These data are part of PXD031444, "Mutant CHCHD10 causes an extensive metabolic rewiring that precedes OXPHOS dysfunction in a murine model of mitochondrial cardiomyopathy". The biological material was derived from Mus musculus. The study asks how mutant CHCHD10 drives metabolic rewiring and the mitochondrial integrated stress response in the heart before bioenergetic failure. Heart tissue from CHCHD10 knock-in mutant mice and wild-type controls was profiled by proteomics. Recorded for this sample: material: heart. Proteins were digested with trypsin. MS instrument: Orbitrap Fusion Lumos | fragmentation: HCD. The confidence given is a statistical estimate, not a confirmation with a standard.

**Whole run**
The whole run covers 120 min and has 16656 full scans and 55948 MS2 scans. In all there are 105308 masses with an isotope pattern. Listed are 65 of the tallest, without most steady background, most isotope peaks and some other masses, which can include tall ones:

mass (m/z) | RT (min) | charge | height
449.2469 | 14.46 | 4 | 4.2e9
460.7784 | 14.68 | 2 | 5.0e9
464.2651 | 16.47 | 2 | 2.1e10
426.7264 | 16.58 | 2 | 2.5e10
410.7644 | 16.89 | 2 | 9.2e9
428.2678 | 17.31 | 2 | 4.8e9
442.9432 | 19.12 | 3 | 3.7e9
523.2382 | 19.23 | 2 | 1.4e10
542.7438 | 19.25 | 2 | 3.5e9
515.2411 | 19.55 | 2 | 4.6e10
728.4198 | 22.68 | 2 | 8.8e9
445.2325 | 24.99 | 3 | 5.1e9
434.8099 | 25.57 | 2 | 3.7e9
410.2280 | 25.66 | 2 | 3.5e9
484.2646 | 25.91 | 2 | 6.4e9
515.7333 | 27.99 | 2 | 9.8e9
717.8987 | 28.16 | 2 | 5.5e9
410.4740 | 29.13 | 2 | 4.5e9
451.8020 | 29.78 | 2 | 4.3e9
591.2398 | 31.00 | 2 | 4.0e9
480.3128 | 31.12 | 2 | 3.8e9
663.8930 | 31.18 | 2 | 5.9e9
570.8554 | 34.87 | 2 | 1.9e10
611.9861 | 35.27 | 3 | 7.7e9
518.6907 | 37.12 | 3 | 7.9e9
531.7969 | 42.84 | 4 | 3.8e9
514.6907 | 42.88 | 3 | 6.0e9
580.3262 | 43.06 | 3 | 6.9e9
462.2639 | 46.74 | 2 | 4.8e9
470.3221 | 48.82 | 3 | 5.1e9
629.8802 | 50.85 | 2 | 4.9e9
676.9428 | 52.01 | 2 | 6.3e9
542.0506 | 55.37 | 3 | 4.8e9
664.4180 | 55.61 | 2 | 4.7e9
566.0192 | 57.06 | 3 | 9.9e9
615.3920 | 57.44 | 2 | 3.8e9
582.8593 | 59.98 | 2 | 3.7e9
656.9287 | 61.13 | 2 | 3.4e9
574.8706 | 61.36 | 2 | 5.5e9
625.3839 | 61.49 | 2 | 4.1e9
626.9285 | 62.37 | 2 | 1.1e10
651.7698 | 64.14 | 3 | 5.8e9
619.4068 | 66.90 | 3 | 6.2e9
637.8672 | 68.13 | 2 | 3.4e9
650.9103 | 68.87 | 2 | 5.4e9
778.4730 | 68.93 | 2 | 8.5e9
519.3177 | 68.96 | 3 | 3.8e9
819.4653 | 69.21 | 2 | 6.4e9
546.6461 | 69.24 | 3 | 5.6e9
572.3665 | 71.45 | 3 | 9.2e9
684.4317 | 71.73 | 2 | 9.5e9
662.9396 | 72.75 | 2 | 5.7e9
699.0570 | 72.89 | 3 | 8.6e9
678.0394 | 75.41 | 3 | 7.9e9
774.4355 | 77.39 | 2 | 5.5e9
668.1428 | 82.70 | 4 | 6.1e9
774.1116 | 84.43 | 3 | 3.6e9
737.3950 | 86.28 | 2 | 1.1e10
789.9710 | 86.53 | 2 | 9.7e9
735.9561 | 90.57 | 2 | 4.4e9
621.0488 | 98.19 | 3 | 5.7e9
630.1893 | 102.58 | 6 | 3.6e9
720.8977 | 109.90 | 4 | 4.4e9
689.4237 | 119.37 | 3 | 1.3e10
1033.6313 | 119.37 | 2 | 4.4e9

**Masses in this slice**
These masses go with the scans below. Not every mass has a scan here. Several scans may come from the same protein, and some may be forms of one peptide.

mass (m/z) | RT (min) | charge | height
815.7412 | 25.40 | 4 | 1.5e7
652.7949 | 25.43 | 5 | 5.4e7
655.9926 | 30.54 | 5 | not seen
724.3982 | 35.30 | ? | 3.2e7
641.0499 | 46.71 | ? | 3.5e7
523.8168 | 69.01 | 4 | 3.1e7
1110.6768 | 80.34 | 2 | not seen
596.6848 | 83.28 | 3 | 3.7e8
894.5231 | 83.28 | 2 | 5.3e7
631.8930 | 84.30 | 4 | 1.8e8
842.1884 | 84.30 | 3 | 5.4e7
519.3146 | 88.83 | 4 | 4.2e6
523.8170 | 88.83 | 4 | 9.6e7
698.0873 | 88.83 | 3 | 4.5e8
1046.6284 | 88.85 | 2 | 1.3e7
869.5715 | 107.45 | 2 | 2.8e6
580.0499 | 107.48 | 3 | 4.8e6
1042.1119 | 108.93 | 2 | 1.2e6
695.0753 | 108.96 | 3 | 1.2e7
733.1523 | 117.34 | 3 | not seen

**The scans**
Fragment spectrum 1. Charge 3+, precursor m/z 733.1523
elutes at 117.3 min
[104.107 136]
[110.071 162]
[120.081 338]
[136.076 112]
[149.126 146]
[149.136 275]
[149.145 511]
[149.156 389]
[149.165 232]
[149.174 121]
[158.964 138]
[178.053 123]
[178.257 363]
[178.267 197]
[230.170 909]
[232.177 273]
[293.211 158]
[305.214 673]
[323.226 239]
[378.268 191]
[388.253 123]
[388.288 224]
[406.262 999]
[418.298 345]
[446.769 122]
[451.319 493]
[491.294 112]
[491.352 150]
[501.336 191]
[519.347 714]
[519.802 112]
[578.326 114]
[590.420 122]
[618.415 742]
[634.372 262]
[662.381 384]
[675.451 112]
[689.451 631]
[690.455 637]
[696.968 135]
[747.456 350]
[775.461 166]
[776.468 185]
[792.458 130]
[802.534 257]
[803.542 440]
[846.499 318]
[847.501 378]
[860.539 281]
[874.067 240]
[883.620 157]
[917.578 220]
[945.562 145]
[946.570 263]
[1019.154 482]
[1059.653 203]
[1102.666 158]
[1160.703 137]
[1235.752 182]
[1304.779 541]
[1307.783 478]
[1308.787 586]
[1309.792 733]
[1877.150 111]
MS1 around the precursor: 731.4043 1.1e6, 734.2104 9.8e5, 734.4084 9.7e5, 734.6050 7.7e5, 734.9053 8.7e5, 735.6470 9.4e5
Best hit: (tmtpro)-ISEIIIEVLK(tmtpro)K(tmtpro) (probable)
From: Myoglobin (Mb, P04247)
Marked peaks: intact tag = 305.214; b1 = 418.298; y1 = 451.319; b3 = 634.372; b4 = 747.456; b5 = 860.539; b10++ = 874.067; y2 = 883.620; b7 = 1102.666

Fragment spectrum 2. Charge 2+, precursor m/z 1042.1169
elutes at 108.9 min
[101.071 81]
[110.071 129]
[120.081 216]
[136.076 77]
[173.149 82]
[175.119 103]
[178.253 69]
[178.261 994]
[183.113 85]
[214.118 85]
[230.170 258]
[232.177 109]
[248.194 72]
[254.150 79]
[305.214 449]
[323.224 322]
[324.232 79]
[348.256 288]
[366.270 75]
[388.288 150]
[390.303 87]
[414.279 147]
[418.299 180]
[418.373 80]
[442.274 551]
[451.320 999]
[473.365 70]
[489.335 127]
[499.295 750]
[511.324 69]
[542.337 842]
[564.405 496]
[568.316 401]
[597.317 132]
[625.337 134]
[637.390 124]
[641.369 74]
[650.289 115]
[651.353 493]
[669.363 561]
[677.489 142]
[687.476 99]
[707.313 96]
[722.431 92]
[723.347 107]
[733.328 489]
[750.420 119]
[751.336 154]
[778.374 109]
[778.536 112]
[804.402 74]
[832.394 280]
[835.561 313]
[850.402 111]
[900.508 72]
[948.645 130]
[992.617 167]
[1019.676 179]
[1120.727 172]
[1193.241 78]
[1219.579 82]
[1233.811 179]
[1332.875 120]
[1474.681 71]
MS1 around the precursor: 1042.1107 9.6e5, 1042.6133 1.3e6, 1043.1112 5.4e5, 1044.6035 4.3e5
Best hit: (tmtpro)-HGC(triox)TVLTALGTILK(tmtpro) (probable)
From: Myoglobin (Mb, P04247)
Marked peaks: immonium H = 110.071; intact tag = 305.214; a1 = 414.279; b1 = 442.274; y1 = 451.320; b2 = 499.295; y2 = 564.405; b3 = 650.289; y3 = 677.489; a4 = 723.347; b4-H2O = 733.328; b4 = 751.336; y4 = 778.536; b5-H2O = 832.394; y5 = 835.561; b5 = 850.402; y6 = 948.645; y7 = 1019.676; y8 = 1120.727; y9 = 1233.811; y10 = 1332.875

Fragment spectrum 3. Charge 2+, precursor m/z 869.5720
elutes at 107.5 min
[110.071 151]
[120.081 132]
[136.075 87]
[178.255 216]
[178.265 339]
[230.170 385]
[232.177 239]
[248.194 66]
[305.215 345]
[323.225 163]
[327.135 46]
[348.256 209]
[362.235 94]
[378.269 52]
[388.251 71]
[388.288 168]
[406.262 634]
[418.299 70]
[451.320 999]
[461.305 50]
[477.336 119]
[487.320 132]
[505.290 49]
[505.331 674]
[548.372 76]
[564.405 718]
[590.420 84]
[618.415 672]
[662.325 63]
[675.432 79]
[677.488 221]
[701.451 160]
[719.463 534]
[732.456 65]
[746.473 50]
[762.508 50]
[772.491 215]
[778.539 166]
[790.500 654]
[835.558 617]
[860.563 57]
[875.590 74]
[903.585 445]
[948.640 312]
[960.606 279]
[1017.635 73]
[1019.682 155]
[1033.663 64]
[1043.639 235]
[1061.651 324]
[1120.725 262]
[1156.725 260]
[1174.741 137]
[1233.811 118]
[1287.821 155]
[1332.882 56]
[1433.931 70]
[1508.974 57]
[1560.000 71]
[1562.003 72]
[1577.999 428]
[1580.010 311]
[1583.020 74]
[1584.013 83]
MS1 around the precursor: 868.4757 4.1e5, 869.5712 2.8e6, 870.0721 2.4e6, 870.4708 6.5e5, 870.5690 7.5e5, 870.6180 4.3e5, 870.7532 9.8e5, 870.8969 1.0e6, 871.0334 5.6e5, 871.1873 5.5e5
Against scan 2, the neutral mass is about 345.09 Da lighter. Shared peaks include that scan's y3, y4, y5, y6, y7, y8, y9 and y10.
Best hit: (tmtpro)-TVLTALGTILK(tmtpro) (confident)
From: Myoglobin (Mb, P04247)
Marked peaks: intact tag = 305.215; a1 = 378.269; b1 = 406.262; y1 = 451.320; a2 = 477.336; b2-H2O = 487.320; b2 = 505.331; y2 = 564.405; a3 = 590.420; b3 = 618.415; y3 = 677.488; b4-H2O = 701.451; b4 = 719.463; a5 = 762.508; b5-H2O = 772.491; y4 = 778.539; b5 = 790.500; y5 = 835.558; p-H2O++ = 860.563; a6 = 875.590; b6 = 903.585; y6 = 948.640; b7 = 960.606; y7 = 1019.682; a8 = 1033.663; b8-H2O = 1043.639; b8 = 1061.651; y8 = 1120.725; b9-H2O = 1156.725; b9 = 1174.741; y9 = 1233.811; b10 = 1287.821; y10 = 1332.882

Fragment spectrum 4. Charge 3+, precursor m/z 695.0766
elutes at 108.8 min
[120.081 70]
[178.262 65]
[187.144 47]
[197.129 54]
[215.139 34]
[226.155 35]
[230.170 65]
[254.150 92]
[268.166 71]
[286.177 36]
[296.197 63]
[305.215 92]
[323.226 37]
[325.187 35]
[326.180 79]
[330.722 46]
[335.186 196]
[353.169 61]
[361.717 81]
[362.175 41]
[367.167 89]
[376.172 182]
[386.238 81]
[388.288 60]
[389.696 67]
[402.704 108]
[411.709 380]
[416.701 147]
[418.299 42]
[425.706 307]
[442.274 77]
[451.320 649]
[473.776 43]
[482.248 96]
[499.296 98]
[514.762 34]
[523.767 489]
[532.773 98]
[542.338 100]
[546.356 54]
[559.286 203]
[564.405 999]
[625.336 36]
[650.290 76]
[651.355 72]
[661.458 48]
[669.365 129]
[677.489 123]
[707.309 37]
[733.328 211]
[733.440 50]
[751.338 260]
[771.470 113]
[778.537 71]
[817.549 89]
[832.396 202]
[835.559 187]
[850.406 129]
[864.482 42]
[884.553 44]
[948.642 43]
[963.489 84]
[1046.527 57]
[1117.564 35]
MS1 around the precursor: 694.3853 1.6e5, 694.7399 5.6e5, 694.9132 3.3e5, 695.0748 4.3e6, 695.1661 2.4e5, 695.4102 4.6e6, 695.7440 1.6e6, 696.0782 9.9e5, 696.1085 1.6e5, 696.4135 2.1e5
The same neutral mass as scan 2, in a different charge state and at about the same time. Recurring here: scan 2's b4, b5, y1, y2, y3, y4, y5 and y6.
Best hit: (tmtpro)-HGC(triox)TVLTALGTILK(tmtpro) (probable)
From: Myoglobin (Mb, P04247)
Marked peaks: int. LT-CO = 187.144; int. LT-H2O = 197.129; int. LT = 215.139; int. LTA-H2O = 268.166; int. LTA = 286.177; intact tag = 305.215; b4-H2O++ = 367.167; b4++ = 376.172; b5-H2O++ = 416.701; b5++ = 425.706; b1 = 442.274; y1 = 451.320; b6++ = 482.248; b2 = 499.296; b7-H2O++ = 523.767; b7++ = 532.773; b8-H2O++ = 559.286; y2 = 564.405; b3 = 650.290; y3 = 677.489; b4-H2O = 733.328; b4 = 751.338; y4 = 778.537; y5-H2O = 817.549; b5-H2O = 832.396; y5 = 835.559; b5 = 850.406; y6 = 948.642; b6 = 963.489; b7-H2O = 1046.527; b8-H2O = 1117.564

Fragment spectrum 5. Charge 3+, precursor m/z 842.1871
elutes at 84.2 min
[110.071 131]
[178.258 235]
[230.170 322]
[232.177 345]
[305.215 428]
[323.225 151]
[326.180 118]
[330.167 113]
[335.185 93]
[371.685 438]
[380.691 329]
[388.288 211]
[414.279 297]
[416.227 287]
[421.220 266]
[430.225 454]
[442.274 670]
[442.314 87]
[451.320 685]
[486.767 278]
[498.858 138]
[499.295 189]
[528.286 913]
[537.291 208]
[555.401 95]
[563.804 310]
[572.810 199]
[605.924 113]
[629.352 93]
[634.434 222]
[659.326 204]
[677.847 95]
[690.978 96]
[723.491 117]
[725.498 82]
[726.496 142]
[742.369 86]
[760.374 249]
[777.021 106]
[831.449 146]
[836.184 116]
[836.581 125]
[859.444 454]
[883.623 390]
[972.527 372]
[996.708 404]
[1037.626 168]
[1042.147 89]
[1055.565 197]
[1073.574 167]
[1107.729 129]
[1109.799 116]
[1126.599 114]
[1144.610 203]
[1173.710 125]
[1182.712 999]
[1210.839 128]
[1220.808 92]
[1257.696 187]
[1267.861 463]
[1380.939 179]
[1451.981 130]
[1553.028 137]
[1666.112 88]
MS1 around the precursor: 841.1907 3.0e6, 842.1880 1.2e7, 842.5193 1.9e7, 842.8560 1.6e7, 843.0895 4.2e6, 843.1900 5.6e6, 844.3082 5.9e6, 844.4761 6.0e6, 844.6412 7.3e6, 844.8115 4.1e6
Compared with scan 2, this peptide measures about 441.32 Da heavier. Shared peaks include that scan's b1, b2 and y1.
Best hit: (tmtpro)-HGC(cam)TVLTALGTILK(tmtpro)K(tmtpro) (confident)
From: Myoglobin (Mb, P04247)
Marked peaks: immonium H = 110.071; intact tag = 305.215; b3++ = 330.167; b4-H2O++ = 371.685; b4++ = 380.691; a1 = 414.279; b5-H2O++ = 421.220; b5++ = 430.225; b1 = 442.274; y2++ = 442.314; y1 = 451.320; b6++ = 486.767; y3++ = 498.858; b2 = 499.295; b7-H2O++ = 528.286; b7++ = 537.291; y4++ = 555.401; b8-H2O++ = 563.804; b8++ = 572.810; y5++ = 605.924; b9++ = 629.352; y6++ = 634.434; b3 = 659.326; y7++ = 690.978; y8++ = 726.496; b4-H2O = 742.369; b4 = 760.374; y9++ = 777.021; a5 = 831.449; p-H2O+++ = 836.184; b5 = 859.444; y2 = 883.623; b6 = 972.527; y3 = 996.708; b14++ = 1037.626; y14++ = 1042.147; b7-H2O = 1055.565; b7 = 1073.574; y4 = 1109.799; b8-H2O = 1126.599; b8 = 1144.610; y5 = 1210.839; b9 = 1257.696; y6 = 1267.861; y7 = 1380.939; y8 = 1451.981; y9 = 1553.028; y10 = 1666.112

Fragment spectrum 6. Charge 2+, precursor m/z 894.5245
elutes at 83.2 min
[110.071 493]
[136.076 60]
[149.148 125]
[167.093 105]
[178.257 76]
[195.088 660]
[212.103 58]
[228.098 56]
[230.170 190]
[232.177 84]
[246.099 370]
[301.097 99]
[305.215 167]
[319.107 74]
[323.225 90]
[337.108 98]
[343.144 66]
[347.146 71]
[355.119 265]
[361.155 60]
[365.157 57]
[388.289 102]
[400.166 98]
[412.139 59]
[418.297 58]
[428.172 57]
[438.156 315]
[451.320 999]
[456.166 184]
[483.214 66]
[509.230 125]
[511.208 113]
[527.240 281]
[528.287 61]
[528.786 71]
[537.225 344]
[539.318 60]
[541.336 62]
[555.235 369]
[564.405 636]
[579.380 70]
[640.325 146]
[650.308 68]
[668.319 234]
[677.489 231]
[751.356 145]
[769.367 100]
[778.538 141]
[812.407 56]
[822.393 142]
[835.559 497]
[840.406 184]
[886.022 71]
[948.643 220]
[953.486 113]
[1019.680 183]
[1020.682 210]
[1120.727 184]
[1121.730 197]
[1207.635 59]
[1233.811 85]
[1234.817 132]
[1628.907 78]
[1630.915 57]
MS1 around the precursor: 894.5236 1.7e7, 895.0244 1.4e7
Relative to scan 3, the neutral mass is about 49.90 Da heavier. The peaks in common include scan 3's y2, y3, y4, y5, y6, y7, y8 and y9. Shifted by that mass: that scan's b1 to 456.166 (b4 here), b2 to 555.235 (b5 here), b3 to 668.319 (b6 here), b4 to 769.367 (b7 here), b5 to 840.406 (b8 here).
Best hit: HGC(cam)TVLTALGTILK(tmtpro) (confident)
From: Myoglobin (Mb, P04247)
Marked peaks: immonium H = 110.071; a2 = 167.093; b2 = 195.088; int. GC(cam)T-H2O = 301.097; intact tag = 305.215; int. GC(cam)T = 319.107; b3-H2O = 337.108; int. C(cam)TV-H2O = 343.144; b3 = 355.119; int. C(cam)TV = 361.155; a4 = 428.172; b4-H2O = 438.156; y1 = 451.320; b4 = 456.166; a5 = 527.240; b5-H2O = 537.225; b5 = 555.235; y2 = 564.405; a6 = 640.325; b6-H2O = 650.308; b6 = 668.319; y3 = 677.489; b7-H2O = 751.356; b7 = 769.367; y4 = 778.538; a8 = 812.407; b8-H2O = 822.393; y5 = 835.559; b8 = 840.406; y6 = 948.643; b9 = 953.486; y7 = 1019.680; y7 M+1 = 1020.682; y8 = 1120.727; y8 M+1 = 1121.730; y9 = 1233.811

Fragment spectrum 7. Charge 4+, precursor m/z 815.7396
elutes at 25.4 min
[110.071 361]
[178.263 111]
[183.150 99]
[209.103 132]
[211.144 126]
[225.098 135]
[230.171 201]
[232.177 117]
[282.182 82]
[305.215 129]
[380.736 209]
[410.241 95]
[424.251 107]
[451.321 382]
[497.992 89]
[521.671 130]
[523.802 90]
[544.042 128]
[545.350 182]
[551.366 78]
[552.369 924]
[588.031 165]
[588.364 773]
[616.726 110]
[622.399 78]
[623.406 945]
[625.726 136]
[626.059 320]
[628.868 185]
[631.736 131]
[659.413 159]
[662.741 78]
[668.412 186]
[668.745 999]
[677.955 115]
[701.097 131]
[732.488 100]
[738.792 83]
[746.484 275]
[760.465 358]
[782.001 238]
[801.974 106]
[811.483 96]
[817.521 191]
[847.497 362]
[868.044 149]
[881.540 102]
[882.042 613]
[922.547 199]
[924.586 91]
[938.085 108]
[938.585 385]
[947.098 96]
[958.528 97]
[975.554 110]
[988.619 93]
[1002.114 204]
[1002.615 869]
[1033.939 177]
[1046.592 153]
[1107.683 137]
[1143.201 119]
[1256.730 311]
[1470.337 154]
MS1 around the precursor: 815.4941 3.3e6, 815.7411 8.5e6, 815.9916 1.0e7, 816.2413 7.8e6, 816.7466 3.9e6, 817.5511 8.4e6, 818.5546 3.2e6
Best hit: (tmtpro)-K(tmtpro)K(tmtpro)GQHAAEIQPLAQSHATK(tmtpro) (confident)
From: Myoglobin (Mb, P04247)
Marked peaks: immonium H = 110.071; int. PL-CO = 183.150; int. HA = 209.103; int. PL = 211.144; int. SH = 225.098; int. PLA = 282.182; intact tag = 305.215; y4++ = 380.736; int. QPLA = 410.241; y5++ = 424.251; y1 = 451.321; b5+++ = 497.992; b6+++ = 521.671; y7++ = 523.802; b7+++ = 545.350; y2 = 552.369; b8+++ = 588.364; y3 = 623.406; b9+++ = 626.059; y9++ = 628.868; b10+++ = 668.745; b4++ = 677.955; b11+++ = 701.097; b12+++ = 738.792; b5++ = 746.484; y4 = 760.465; b6++ = 782.001; p-NH3++++ = 811.483; b7++ = 817.521; y5 = 847.497; b8++ = 882.042; b9++ = 938.585; y6-NH3 = 958.528; y6 = 975.554; b10++ = 1002.615; y7 = 1046.592; b12++ = 1107.683; b13++ = 1143.201; y9 = 1256.730

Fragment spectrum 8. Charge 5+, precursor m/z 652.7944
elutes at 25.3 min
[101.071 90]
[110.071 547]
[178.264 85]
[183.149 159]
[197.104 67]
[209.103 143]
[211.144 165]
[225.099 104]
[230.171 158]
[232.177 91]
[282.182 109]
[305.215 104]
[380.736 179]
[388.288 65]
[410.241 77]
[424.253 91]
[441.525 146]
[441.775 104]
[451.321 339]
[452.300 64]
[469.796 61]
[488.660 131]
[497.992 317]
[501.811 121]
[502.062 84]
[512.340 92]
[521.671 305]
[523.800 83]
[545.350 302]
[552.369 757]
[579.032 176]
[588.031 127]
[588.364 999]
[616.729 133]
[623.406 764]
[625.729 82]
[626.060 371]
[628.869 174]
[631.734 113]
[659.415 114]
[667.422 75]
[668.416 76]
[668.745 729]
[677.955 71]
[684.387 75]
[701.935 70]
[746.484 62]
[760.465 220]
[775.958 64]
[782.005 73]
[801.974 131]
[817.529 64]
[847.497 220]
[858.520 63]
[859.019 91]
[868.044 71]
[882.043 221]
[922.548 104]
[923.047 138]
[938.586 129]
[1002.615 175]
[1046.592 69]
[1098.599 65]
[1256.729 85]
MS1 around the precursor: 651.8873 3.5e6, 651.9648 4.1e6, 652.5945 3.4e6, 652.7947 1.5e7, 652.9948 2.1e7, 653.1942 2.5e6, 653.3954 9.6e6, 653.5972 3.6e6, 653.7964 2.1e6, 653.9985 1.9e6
Same neutral mass as scan 7, at another charge and at about the same time. Recurring here: scan 7's y4, y4++, y5, y5++, y7, y7++, y9 and y9++.
Best hit: (tmtpro)-K(tmtpro)K(tmtpro)GQHAAEIQPLAQSHATK(tmtpro) (confident)
From: Myoglobin (Mb, P04247)
Marked peaks: immonium Q = 101.071; immonium H = 110.071; int. PL-CO = 183.149; int. SH-CO = 197.104; int. HA = 209.103; int. PL = 211.144; int. SH = 225.099; int. PLA = 282.182; intact tag = 305.215; y4++ = 380.736; int. QPLA = 410.241; y5++ = 424.253; y1 = 451.321; b5+++ = 497.992; b6+++ = 521.671; y7++ = 523.800; b7+++ = 545.350; y2 = 552.369; b8+++ = 588.364; y3 = 623.406; b9+++ = 626.060; y9++ = 628.869; b10+++ = 668.745; b4++ = 677.955; y10-NH3++ = 684.387; b5++ = 746.484; y4 = 760.465; b6++ = 782.005; b7++ = 817.529; y5 = 847.497; b8++ = 882.043; b9++ = 938.586; b10++ = 1002.615; y7 = 1046.592; y9 = 1256.729

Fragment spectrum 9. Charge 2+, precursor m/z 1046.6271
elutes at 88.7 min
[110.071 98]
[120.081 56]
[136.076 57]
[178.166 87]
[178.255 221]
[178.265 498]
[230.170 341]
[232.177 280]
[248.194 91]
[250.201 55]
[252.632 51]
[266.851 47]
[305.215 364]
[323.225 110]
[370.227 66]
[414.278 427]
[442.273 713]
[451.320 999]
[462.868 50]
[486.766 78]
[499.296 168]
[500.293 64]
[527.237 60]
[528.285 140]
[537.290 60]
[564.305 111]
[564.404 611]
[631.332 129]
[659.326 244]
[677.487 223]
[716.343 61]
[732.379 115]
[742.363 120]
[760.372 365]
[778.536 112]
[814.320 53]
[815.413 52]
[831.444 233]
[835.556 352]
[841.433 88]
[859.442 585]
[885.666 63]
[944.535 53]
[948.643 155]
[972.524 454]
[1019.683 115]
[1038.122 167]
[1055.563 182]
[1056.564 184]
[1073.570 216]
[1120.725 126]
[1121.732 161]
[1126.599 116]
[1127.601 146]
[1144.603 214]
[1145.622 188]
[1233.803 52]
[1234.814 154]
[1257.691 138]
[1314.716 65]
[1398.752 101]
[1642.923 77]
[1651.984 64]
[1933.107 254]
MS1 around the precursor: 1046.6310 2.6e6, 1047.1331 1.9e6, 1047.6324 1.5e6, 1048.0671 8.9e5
Compared with scan 6, the neutral mass is about 304.21 Da heavier. Recurring here: scan 6's y2, y3, y4, y5, y6, y7, y8 and y9. Shifted by that mass: scan 6's b2 to 499.296, b3 to 659.326, b4 to 760.372, b5 to 859.442, b6 to 972.524.
Best hit: (tmtpro)-HGC(cam)TVLTALGTILK(tmtpro) (confident)
From: Myoglobin (Mb, P04247)
Marked peaks: immonium H = 110.071; intact tag = 305.215; a1 = 414.278; b1 = 442.273; y1 = 451.320; b2 = 499.296; b7-H2O++ = 528.285; b7++ = 537.290; y2 = 564.404; a3 = 631.332; b3 = 659.326; y3 = 677.487; a4 = 732.379; b4-H2O = 742.363; b4 = 760.372; y4 = 778.536; a5 = 831.444; y5 = 835.556; b5-H2O = 841.433; b5 = 859.442; a6 = 944.535; y6 = 948.643; b6 = 972.524; y7 = 1019.683; b7-H2O = 1055.563; b7-H2O M+1 = 1056.564; b7 = 1073.570; y8 = 1120.725; y8 M+1 = 1121.732; b8-H2O = 1126.599; b8-H2O M+1 = 1127.601; b8 = 1144.603; y9 = 1233.803; b9 = 1257.691; b10 = 1314.716

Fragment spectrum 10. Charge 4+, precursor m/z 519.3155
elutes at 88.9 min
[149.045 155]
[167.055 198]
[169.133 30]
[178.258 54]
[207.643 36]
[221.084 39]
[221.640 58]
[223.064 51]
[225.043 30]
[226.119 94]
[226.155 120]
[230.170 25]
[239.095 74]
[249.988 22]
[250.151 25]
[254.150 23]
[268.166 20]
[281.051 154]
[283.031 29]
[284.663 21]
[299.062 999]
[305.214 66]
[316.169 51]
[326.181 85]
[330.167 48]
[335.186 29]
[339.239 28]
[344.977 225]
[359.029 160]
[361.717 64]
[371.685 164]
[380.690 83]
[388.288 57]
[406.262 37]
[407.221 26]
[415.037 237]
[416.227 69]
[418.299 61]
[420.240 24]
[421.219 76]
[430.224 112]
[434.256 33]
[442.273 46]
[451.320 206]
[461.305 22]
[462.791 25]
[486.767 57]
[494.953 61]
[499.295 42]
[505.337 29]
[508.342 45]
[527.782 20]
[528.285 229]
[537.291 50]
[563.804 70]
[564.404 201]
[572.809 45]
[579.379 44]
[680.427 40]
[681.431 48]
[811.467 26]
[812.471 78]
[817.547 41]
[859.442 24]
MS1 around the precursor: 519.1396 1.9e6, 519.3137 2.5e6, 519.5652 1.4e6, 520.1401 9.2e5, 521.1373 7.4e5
Relative to scan 9, this peptide measures about 18.01 Da lighter. Recurring here: scan 9's b1, b2, b5, b7++, y1 and y2. Moved by the same mass: scan 9's y5 to 817.547.
Best hit: (tmtpro)-HGC(cam)TVLTALGT(-h2o)ILK(tmtpro) (possible); or (tmtpro)-HGC(cam)TVLT(-h2o)ALGTILK(tmtpro) (unlikely)
Localization is not certain.
From: Myoglobin (Mb, P04247)
Marked peaks, taking the likeliest candidate: b1++ = 221.640; b2++ = 250.151; int. LGT(-h2o) = 254.150; intact tag = 305.214; b3++ = 330.167; b4-H2O++ = 371.685; b4++ = 380.690; b5-H2O++ = 421.219; b5++ = 430.224; b1 = 442.273; y1 = 451.320; b6++ = 486.767; b2 = 499.295; b7-H2O++ = 528.285; b7++ = 537.291; b8-H2O++ = 563.804; y2 = 564.404; b8++ = 572.809; b13++ = 812.471; y5 = 817.547; b5 = 859.442

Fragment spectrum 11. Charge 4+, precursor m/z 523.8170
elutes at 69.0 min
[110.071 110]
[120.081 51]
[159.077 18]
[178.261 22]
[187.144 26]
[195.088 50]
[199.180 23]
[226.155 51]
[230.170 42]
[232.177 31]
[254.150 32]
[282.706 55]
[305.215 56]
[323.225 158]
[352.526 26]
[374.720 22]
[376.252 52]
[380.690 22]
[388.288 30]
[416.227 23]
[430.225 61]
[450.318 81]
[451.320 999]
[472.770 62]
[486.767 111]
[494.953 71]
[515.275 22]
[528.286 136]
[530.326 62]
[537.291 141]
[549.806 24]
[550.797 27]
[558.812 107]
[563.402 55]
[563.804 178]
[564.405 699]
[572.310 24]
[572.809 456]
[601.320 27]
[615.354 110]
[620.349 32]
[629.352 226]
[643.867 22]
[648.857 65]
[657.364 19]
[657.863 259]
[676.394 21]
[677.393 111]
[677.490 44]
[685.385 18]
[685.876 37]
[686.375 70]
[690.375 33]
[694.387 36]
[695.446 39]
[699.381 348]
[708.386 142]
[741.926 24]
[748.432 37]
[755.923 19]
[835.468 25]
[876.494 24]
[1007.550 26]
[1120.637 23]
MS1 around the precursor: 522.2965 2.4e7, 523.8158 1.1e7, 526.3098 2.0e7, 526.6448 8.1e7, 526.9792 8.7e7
Same neutral mass as scan 9, at another charge, but 20 min earlier. Recurring here: scan 9's b7++, y1, y2 and y3.
Best hit: (tmtpro)-HGC(cam)TVLTALGTILK(tmtpro) (confident)
From: Myoglobin (Mb, P04247)
Marked peaks: immonium H = 110.071; int. GT = 159.077; y2++ = 282.706; intact tag = 305.215; b4++ = 380.690; b5++ = 430.225; y1 = 451.320; b6++ = 486.767; b7-H2O++ = 528.286; b7++ = 537.291; b8-H2O++ = 563.804; y2 = 564.405; b8++ = 572.809; b9-H2O++ = 620.349; b9++ = 629.352; b10-H2O++ = 648.857; b10++ = 657.863; y3 = 677.490; b11-H2O++ = 699.381; b11++ = 708.386; b12-H2O++ = 755.923

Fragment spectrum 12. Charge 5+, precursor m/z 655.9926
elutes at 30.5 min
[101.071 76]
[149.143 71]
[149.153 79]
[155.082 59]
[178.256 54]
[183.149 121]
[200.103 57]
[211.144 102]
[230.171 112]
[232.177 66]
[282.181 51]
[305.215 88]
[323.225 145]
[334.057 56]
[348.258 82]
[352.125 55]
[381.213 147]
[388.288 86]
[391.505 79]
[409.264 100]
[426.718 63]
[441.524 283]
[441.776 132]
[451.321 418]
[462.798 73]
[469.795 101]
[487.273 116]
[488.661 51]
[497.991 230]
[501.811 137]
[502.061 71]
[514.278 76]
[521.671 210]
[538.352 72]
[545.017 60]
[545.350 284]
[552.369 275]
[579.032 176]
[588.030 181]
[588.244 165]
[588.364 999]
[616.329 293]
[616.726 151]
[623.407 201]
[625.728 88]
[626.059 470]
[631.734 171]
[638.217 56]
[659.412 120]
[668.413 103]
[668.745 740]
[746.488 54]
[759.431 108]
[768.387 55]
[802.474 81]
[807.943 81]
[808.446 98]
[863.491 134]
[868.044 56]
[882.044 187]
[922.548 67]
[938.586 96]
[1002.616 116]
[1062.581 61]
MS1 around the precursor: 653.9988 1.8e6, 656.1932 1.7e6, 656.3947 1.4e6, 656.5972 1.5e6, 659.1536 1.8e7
Compared with scan 8, the neutral mass is about 15.99 Da heavier. Shared peaks include that scan's b8+++, b9++, b9+++, b10++, b10+++, y1, y2 and y3. Shifted by that mass: scan 8's y5 to 863.491, y7 to 1062.581.
Best hit: (tmtpro)-K(tmtpro)K(tmtpro)GQHAAEIQPLAQSH(ox)ATK(tmtpro) (likely)
From: Myoglobin (Mb, P04247), if the peptide is right
Marked peaks: immonium Q = 101.071; int. PL-CO = 183.149; int. AQ = 200.103; int. PL = 211.144; int. PLA = 282.181; intact tag = 305.215; y1 = 451.321; y6-H2O++ = 487.273; b5+++ = 497.991; b6+++ = 521.671; b7+++ = 545.350; y2 = 552.369; b8+++ = 588.364; y3 = 623.407; b9+++ = 626.059; b10+++ = 668.745; b5++ = 746.488; y4-NH3 = 759.431; y5 = 863.491; b8++ = 882.044; b9++ = 938.586; b10++ = 1002.616; y7 = 1062.581

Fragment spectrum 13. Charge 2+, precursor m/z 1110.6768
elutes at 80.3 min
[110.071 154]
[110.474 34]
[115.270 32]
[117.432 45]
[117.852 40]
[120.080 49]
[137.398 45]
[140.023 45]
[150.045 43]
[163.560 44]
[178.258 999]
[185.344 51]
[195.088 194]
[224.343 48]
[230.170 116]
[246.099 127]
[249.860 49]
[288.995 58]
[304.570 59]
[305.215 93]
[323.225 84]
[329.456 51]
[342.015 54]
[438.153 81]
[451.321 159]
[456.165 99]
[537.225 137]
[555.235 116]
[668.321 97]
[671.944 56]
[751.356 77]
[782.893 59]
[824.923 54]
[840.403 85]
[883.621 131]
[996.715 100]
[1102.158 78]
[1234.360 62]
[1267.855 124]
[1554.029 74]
Relative to scan 5, this peptide measures about 304.20 Da lighter. The peaks in common include scan 5's y1, y2, y3 and y6. Moved by the same mass: scan 5's b4 to 456.165, b5 to 555.235, b6 to 668.321, b8 to 840.403.
Best hit: HGC(cam)TVLTALGTILK(tmtpro)K(tmtpro) (confident)
From: Myoglobin (Mb, P04247)
Marked peaks: immonium H = 110.071; b2 = 195.088; intact tag = 305.215; b4-H2O = 438.153; y1 = 451.321; b4 = 456.165; b5-H2O = 537.225; b5 = 555.235; b6 = 668.321; b7-H2O = 751.356; b8 = 840.403; y2 = 883.621; y3 = 996.715; p-NH3++ = 1102.158; y6 = 1267.855

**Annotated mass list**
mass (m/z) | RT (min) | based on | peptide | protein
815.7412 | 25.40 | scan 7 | (tmtpro)-K(tmtpro)K(tmtpro)GQHAAEIQPLAQSHATK(tmtpro) | Mb
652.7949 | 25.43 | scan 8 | (tmtpro)-K(tmtpro)K(tmtpro)GQHAAEIQPLAQSHATK(tmtpro) | Mb
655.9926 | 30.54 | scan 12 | (tmtpro)-K(tmtpro)K(tmtpro)GQHAAEIQPLAQSH(ox)ATK(tmtpro) (uncertain) | Mb, if the peptide is right
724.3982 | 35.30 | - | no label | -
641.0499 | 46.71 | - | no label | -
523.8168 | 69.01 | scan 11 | (tmtpro)-HGC(cam)TVLTALGTILK(tmtpro) | Mb
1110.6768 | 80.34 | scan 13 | HGC(cam)TVLTALGTILK(tmtpro)K(tmtpro) | Mb
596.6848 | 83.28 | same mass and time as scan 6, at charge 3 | HGC(cam)TVLTALGTILK(tmtpro) | Mb
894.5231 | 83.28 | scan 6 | HGC(cam)TVLTALGTILK(tmtpro) | Mb
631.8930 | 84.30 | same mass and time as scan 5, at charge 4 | (tmtpro)-HGC(cam)TVLTALGTILK(tmtpro)K(tmtpro) | Mb
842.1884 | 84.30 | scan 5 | (tmtpro)-HGC(cam)TVLTALGTILK(tmtpro)K(tmtpro) | Mb
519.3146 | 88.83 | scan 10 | (tmtpro)-HGC(cam)TVLTALGT(-h2o)ILK(tmtpro) (site uncertain) | Mb
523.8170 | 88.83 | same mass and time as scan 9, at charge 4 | (tmtpro)-HGC(cam)TVLTALGTILK(tmtpro) | Mb
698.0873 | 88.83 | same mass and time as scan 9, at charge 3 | (tmtpro)-HGC(cam)TVLTALGTILK(tmtpro) | Mb
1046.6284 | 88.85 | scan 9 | (tmtpro)-HGC(cam)TVLTALGTILK(tmtpro) | Mb
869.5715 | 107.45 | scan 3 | (tmtpro)-TVLTALGTILK(tmtpro) | Mb
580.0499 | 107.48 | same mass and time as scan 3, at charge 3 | (tmtpro)-TVLTALGTILK(tmtpro) | Mb
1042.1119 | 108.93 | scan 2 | (tmtpro)-HGC(triox)TVLTALGTILK(tmtpro) | Mb
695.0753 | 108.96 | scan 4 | (tmtpro)-HGC(triox)TVLTALGTILK(tmtpro) | Mb
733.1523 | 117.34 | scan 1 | (tmtpro)-ISEIIIEVLK(tmtpro)K(tmtpro) | Mb

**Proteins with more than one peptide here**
- Scans 1, 2, 3, 4, 5, 6, 7, 8, 9, 10, 11 and 13: 5 peptides of Myoglobin (Mb, P04247). These scans cover residues 65-97 and 108-118 of its 154 residues. Scan 12 may belong here too.